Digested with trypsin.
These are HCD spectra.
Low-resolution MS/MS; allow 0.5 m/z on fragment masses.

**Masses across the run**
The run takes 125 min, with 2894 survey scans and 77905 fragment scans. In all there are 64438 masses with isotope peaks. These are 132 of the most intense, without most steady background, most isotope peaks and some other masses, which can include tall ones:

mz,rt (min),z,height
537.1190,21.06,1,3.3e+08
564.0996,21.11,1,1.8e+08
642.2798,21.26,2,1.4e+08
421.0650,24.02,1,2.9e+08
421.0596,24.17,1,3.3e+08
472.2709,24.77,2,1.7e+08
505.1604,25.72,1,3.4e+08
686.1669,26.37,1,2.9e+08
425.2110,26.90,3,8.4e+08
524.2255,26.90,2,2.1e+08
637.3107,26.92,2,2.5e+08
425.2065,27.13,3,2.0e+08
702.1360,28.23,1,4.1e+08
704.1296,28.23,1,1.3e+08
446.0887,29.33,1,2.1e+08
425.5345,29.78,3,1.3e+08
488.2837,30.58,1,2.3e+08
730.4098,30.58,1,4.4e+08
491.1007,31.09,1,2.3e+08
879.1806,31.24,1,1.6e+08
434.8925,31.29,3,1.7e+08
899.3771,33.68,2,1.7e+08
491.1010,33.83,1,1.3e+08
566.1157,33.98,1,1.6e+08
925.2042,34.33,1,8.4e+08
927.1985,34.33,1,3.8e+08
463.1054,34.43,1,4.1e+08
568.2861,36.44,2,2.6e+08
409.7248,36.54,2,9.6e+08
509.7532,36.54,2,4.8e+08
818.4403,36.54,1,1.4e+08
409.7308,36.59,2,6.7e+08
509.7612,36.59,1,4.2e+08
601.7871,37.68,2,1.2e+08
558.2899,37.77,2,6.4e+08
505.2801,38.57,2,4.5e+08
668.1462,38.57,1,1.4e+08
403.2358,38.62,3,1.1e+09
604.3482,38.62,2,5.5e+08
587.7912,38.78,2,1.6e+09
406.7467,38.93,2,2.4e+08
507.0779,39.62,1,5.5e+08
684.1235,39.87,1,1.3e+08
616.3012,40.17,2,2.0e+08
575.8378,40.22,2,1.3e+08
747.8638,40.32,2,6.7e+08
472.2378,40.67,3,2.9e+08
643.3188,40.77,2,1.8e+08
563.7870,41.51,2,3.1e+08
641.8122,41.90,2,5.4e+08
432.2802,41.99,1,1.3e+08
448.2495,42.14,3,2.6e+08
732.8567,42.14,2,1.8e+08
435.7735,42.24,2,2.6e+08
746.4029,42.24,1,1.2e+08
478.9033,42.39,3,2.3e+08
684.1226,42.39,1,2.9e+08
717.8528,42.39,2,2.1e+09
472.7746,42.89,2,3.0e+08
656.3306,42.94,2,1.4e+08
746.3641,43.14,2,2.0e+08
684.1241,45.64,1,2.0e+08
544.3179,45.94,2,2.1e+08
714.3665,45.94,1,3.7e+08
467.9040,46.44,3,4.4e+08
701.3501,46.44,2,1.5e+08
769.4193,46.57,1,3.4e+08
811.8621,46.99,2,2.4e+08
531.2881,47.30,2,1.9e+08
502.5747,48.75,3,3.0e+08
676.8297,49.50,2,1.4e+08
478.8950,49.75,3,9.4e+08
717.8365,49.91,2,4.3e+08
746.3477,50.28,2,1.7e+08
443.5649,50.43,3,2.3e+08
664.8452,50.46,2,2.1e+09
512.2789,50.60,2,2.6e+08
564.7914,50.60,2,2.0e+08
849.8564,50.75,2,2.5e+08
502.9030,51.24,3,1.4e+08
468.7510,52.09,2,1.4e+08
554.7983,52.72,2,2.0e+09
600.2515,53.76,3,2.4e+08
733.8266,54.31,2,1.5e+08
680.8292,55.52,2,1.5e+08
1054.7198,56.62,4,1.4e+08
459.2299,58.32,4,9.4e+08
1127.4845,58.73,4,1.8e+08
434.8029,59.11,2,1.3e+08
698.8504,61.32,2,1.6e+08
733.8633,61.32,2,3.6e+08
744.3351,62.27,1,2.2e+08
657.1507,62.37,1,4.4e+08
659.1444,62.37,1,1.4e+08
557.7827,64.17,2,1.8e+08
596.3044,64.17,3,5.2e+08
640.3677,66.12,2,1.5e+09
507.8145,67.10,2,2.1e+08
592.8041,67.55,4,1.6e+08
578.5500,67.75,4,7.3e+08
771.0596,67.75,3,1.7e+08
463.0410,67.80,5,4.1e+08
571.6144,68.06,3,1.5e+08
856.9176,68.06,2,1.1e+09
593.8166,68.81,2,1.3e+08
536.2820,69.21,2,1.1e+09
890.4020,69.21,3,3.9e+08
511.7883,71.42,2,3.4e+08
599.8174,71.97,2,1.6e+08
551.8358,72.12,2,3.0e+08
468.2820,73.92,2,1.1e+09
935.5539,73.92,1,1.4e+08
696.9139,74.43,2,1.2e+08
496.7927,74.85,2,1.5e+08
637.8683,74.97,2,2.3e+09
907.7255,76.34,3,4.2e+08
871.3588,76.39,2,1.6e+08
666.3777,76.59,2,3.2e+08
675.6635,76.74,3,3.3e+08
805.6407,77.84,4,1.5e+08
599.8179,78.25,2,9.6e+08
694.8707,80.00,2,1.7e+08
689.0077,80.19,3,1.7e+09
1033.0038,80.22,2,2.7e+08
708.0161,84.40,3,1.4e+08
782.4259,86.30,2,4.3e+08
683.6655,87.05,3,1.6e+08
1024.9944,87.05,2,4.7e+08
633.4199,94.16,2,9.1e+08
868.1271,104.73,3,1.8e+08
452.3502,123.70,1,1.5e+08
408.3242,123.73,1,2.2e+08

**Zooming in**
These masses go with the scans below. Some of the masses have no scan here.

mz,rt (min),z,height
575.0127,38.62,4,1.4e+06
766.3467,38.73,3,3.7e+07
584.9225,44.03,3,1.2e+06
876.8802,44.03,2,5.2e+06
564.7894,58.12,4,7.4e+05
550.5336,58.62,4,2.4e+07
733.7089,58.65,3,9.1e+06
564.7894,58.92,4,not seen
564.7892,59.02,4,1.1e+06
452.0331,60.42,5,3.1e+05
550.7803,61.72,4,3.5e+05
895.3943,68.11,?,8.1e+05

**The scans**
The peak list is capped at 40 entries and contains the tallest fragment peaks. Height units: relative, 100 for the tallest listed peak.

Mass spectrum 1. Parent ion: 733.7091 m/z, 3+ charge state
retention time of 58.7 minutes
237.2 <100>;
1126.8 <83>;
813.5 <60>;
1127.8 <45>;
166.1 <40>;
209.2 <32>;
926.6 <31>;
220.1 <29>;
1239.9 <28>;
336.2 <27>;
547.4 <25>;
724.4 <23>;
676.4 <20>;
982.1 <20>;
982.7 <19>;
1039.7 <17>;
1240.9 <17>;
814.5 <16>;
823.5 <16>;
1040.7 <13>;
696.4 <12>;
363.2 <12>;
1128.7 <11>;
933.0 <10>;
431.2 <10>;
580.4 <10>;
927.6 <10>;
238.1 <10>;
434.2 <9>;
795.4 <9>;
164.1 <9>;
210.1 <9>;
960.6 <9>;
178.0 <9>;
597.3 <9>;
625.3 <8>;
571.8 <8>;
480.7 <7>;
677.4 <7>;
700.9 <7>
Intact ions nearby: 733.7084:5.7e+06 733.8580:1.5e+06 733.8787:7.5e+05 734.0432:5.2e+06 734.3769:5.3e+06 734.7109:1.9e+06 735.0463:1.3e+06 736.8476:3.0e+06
Fragment annotation:
209.2  a2
237.2  b2
336.2  b3
363.2  y3
434.2  y4
480.7  b8^2
547.4  y5
580.4  b5
676.4  y6
677.4  y6 M+1
700.9  y18^3
795.4  a7 or y7-H2O
813.5  y7
814.5  y7 M+1
823.5  b7
926.6  y8
927.6  y8 M+1
960.6  b8
982.1  y17^2
1039.7  y9
1040.7  y9 M+1
1126.8  y10
1127.8  y10 M+1
1239.9  y11
1240.9  y11 M+1
First choice: VHVEDENHISLLHELASTR
Certainty: 0.99

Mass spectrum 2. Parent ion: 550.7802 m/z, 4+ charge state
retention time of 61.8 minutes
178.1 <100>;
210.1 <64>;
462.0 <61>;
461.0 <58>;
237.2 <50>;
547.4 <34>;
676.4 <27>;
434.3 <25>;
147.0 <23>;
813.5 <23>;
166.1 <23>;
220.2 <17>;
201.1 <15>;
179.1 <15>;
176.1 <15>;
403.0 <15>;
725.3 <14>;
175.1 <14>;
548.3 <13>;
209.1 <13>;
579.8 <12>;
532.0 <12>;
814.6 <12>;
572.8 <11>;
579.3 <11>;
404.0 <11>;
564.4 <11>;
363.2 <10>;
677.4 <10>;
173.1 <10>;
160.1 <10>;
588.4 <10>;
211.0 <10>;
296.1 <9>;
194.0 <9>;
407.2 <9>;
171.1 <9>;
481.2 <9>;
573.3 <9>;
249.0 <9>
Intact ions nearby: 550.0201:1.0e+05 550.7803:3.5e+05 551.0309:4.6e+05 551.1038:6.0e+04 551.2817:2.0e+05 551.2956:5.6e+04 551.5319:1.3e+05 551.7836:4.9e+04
Relative to scan 1, the neutral mass is about 0.99 Da heavier. Recurring here: that scan's b2, b8^2, y3, y4, y5, y6 and y7.
Fragment annotation:
175.1  y1
237.2  b2
363.2  y3
407.2  y7^2
434.3  y4
481.2  b8^2
547.4  y5
548.3  y5 M+1
676.4  y6
677.4  y6 M+1
813.5  y7
814.6  y7 M+1
First choice: VHVEDEN(+0.98)HISLLHELASTR
Certainty: 0.80

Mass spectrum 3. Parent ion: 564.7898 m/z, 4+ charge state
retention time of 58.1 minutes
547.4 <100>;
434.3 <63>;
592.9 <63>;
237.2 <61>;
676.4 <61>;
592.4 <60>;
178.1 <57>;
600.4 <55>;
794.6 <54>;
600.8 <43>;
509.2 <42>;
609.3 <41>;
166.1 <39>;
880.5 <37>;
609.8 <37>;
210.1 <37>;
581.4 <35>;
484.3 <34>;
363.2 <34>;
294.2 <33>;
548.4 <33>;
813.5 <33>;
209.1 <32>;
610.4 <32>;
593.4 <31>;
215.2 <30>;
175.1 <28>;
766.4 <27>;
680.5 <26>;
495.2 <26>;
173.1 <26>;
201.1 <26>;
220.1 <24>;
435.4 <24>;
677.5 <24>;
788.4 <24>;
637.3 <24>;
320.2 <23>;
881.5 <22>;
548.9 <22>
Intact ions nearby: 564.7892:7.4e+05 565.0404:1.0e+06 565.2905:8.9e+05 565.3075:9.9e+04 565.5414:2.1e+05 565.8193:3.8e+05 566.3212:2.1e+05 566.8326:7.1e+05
Fragment annotation:
175.1  y1
209.1  a2
220.1  b2-NH3
237.2  b2
363.2  y3
434.3  y4
435.4  y4 M+1
509.2  b8^2
547.4  y5
548.4  y5 M+1
609.3  b10^2
637.3  b5
676.4  y6
677.5  y6 M+1
766.4  b6
813.5  y7
880.5  b7
881.5  b7 M+1
First choice: VHVE(+57.02)DENHISLLHELASTR
Certainty: 0.25
Close rivals: VHVED(+57.02)ENHISLLHELASTR 0.15; (+57.02)-VHVEDENHISLLHELASTR 0.15; VH(+57.02)VEDENHISLLHELASTR 0.10
Localization is not certain.

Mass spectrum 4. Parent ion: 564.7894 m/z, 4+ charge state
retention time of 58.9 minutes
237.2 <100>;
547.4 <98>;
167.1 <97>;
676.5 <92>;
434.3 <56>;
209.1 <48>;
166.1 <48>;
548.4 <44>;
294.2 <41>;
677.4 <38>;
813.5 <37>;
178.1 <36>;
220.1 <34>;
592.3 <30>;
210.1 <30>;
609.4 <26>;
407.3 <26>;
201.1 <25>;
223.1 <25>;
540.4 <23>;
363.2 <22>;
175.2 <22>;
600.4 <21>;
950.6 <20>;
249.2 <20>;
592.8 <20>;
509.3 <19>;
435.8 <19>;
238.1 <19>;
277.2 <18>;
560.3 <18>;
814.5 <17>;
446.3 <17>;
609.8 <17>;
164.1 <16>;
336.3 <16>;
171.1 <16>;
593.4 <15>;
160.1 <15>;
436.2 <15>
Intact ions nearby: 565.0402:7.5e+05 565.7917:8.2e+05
Fragment annotation:
175.2  y1
209.1  a2
237.2  b2
336.3  b3
363.2  y3
407.3  y7^2
434.3  y4
509.3  b8^2
547.4  y5
548.4  y5 M+1
600.4  b10-H2O^2
609.4  b10^2
676.5  y6
677.4  y6 M+1
813.5  y7
814.5  y7 M+1
First choice: VHVEDENH(+57.02)ISLLHELASTR
Certainty: 0.30
Close rivals: VHVEDE(+57.02)NHISLLHELASTR 0.10; VHVE(+57.02)DENHISLLHELASTR 0.10; VH(+57.02)VEDENHISLLHELASTR 0.10
Localization is not certain.

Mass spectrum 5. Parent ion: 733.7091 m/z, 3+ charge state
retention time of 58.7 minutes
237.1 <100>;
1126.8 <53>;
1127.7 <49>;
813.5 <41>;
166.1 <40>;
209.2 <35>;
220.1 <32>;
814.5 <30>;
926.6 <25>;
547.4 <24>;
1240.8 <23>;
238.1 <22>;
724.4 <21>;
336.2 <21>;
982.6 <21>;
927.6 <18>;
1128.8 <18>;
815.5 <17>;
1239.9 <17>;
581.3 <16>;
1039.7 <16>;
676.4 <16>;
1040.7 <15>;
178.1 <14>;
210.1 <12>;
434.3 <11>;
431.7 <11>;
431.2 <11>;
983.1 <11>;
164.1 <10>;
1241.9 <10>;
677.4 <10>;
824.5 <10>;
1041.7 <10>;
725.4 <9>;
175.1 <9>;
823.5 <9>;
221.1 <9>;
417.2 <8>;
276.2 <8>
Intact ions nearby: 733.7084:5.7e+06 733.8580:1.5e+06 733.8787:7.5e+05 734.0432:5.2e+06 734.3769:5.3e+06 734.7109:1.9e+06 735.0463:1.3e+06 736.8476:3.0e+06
The same precursor as scan 1 and at about the same time. The peaks in common include that scan's y4, y5, y6, y7, y8, y9, y10 and y11.
Fragment annotation:
175.1  y1
209.2  a2
237.1  b2
276.2  y2
336.2  b3
417.2  y4-NH3
434.3  y4
547.4  y5
676.4  y6
813.5  y7
823.5  b7
926.6  y8
927.6  y8 M+1
1039.7  y9
1126.8  y10
1239.9  y11
First choice: VHVEDENHISLLHELASTR
Certainty: 0.99

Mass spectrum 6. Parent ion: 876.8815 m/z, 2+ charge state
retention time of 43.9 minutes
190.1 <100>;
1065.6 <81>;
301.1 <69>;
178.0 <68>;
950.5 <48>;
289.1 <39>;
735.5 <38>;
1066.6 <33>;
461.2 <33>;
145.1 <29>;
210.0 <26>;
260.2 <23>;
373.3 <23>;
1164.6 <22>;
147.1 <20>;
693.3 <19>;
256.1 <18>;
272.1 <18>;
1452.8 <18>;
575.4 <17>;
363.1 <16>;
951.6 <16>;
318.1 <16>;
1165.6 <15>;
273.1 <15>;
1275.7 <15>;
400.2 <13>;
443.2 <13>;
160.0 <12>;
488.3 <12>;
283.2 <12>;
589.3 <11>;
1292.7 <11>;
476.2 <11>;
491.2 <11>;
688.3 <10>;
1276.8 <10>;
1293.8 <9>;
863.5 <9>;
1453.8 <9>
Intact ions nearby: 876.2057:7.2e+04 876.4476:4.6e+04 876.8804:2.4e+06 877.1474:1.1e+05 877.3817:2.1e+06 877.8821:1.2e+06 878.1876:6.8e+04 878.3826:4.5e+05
Fragment annotation:
145.1  a1
147.1  y1
260.2  y2
283.2  b2-H2O
301.1  b2
373.3  y3
443.2  b3-H2O
461.2  b3
488.3  y4
575.4  y5
589.3  b4
688.3  b5
735.5  y6
863.5  y7
950.5  y8
951.6  y8 M+1
1065.6  y9
1066.6  y9 M+1
1164.6  y10
1165.6  y10 M+1
1275.7  y11-NH3
1276.8  y11-NH3 M+1
1292.7  y11
1293.8  y11 M+1
1452.8  y12
1453.8  y12 M+1
First choice: D(+57.02)QC(+57.02)QVDSQC(+57.02)SDLLK
Certainty: 0.35
Close rivals: (+57.02)-DQC(+57.02)QVDSQC(+57.02)SDLLK 0.35
Localization is not certain.

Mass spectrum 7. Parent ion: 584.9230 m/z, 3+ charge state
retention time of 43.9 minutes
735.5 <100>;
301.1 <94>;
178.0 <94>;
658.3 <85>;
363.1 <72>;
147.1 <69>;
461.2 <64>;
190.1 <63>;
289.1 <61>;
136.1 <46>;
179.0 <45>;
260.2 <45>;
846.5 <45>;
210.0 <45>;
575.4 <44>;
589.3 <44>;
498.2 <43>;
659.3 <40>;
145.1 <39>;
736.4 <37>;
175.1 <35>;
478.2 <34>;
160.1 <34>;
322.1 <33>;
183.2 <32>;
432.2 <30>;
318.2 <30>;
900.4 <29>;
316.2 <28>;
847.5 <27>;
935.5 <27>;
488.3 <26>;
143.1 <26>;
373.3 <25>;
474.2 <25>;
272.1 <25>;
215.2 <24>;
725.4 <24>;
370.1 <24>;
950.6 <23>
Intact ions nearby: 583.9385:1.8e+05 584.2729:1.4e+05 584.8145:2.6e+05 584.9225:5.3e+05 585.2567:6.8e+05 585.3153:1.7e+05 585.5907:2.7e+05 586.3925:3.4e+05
Fragment annotation:
145.1  a1
147.1  y1
260.2  y2
301.1  b2
373.3  y3
432.2  y7^2
461.2  b3
488.3  y4
575.4  y5
589.3  b4
735.5  y6
736.4  y6 M+1
950.6  y8
First choice: (+57.02)-DQC(+57.02)QVDSQC(+57.02)SDLLK
Certainty: 0.75

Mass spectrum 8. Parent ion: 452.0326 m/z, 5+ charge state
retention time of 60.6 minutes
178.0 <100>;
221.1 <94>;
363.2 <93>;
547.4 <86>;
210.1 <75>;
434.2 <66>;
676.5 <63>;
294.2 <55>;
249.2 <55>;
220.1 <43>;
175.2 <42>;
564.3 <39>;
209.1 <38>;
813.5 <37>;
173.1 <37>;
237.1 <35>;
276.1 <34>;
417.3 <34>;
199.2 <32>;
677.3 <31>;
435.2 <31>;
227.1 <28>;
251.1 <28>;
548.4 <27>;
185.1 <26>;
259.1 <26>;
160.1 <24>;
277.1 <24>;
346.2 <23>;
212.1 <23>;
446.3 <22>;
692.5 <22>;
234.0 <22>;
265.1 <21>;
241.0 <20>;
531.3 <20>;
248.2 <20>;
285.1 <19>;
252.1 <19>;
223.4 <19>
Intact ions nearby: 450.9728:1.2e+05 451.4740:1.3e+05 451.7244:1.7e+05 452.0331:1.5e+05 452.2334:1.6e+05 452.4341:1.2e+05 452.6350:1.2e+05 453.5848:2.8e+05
Fragment annotation:
175.2  y1
209.1  a2
237.1  b2
259.1  y2-NH3
276.1  y2
346.2  y3-NH3
363.2  y3
434.2  y4
547.4  y5
548.4  y5 M+1
564.3  y10^2
676.5  y6
677.3  y6 M+1
813.5  y7
First choice: VHVEDENH(+57.02)ISLLHELASTR
Certainty: 0.20
Close rivals: VH(+57.02)VEDENHISLLHELASTR 0.20; (+57.02)-VHVEDENHISLLHELASTR 0.15; VHVEDE(+57.02)NHISLLHELASTR 0.05
Localization is not certain.

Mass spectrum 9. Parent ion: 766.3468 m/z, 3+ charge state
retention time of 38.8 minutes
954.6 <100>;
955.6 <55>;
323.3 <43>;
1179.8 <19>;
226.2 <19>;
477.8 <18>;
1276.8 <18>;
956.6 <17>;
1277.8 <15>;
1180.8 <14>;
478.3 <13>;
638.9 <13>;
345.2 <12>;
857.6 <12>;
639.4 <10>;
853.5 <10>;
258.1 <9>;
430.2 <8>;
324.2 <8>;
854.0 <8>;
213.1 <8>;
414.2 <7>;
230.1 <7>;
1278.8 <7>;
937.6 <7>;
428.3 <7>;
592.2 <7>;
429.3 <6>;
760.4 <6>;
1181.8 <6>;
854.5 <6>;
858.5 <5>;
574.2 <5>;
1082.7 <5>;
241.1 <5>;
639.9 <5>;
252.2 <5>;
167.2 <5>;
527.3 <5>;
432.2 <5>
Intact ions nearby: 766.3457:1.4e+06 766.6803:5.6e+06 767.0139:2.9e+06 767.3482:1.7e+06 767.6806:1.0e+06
Fragment annotation:
230.1  a2
258.1  b2
345.2  b3
414.2  b4-H2O
428.3  y4
432.2  b4
477.8  y9^2
574.2  b5-H2O
592.2  b5
638.9  y12^2
853.5  y16^2
857.6  y8
858.5  y8 M+1
937.6  y9-NH3
954.6  y9
955.6  y9 M+1
1082.7  y10
1179.8  y11
1180.8  y11 M+1
1276.8  y12
1277.8  y12 M+1
First choice: C(+57.02)PSSC(+57.02)PATC(+57.02)PPKPPTC(+57.02)APGVR
Certainty: 0.99

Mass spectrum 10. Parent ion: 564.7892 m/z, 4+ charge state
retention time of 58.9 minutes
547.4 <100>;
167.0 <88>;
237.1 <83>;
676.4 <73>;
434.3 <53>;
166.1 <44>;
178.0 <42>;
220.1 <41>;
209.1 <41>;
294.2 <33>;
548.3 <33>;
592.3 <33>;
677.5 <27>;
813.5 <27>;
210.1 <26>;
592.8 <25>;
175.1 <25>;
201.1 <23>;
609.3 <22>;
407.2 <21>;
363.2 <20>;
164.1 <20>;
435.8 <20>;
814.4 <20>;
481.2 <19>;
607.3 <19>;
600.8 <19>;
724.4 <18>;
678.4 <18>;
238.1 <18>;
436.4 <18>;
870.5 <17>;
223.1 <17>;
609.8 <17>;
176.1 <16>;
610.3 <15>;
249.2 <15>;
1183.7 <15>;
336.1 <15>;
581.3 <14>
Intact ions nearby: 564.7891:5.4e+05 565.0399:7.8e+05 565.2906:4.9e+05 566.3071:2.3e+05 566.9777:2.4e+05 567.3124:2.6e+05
Fragment annotation:
175.1  y1
209.1  a2
237.1  b2
336.1  b3
363.2  y3
434.3  y4
435.8  y7^2
481.2  b8^2
547.4  y5
548.3  y5 M+1
592.3  y10^2
676.4  y6
677.5  y6 M+1
870.5  y7
1183.7  y10
First choice: VHVEDENHISLLH(+57.02)ELASTR
Certainty: 0.45
Close rivals: VHVEDENH(+57.02)ISLLHELASTR 0.10
Localization is not certain.

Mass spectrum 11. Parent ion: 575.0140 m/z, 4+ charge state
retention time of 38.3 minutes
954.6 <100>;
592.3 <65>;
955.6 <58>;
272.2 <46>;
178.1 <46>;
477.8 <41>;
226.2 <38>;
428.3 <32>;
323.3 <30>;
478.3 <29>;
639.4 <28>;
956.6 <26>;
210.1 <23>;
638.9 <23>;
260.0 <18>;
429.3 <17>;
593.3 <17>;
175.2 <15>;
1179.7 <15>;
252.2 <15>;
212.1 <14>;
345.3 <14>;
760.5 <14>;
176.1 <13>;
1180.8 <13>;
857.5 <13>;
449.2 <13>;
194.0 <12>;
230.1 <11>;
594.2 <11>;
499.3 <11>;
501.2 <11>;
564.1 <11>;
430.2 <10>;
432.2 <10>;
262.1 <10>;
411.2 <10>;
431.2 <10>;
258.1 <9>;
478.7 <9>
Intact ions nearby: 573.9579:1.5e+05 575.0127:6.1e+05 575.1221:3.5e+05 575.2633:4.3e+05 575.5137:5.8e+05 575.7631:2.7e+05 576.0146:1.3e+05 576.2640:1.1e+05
Same neutral mass as scan 9, in a different charge state. Recurring here: scan 9's b4, b5, y4, y8, y9, y9^2, y11 and y12^2.
Fragment annotation:
175.2  y1
230.1  a2
258.1  b2
345.3  b3 or b6^2
411.2  y4-NH3
428.3  y4
432.2  b4
477.8  y9^2
499.3  y5
592.3  b5
593.3  b5 M+1
638.9  y12^2
760.5  y7
857.5  y8
954.6  y9
955.6  y9 M+1
1179.7  y11
1180.8  y11 M+1
First choice: C(+57.02)PSSC(+57.02)PATC(+57.02)PPKPPTC(+57.02)APGVR
Certainty: 0.99

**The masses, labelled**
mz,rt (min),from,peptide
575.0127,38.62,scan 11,C(+57.02)PSSC(+57.02)PATC(+57.02)PPKPPTC(+57.02)APGVR
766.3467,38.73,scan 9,C(+57.02)PSSC(+57.02)PATC(+57.02)PPKPPTC(+57.02)APGVR
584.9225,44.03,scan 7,(+57.02)-DQC(+57.02)QVDSQC(+57.02)SDLLK (uncertain)
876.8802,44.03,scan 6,D(+57.02)QC(+57.02)QVDSQC(+57.02)SDLLK (only a guess)
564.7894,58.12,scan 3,VHVE(+57.02)DENHISLLHELASTR (only a guess)
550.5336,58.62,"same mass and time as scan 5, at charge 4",VHVEDENHISLLHELASTR
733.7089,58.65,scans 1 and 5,VHVEDENHISLLHELASTR
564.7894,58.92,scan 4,VHVEDENH(+57.02)ISLLHELASTR (only a guess)
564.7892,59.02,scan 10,VHVEDENHISLLH(+57.02)ELASTR (only a guess)
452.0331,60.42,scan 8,VHVEDENH(+57.02)ISLLHELASTR (only a guess)
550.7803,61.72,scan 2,VHVEDEN(+0.98)HISLLHELASTR (uncertain)
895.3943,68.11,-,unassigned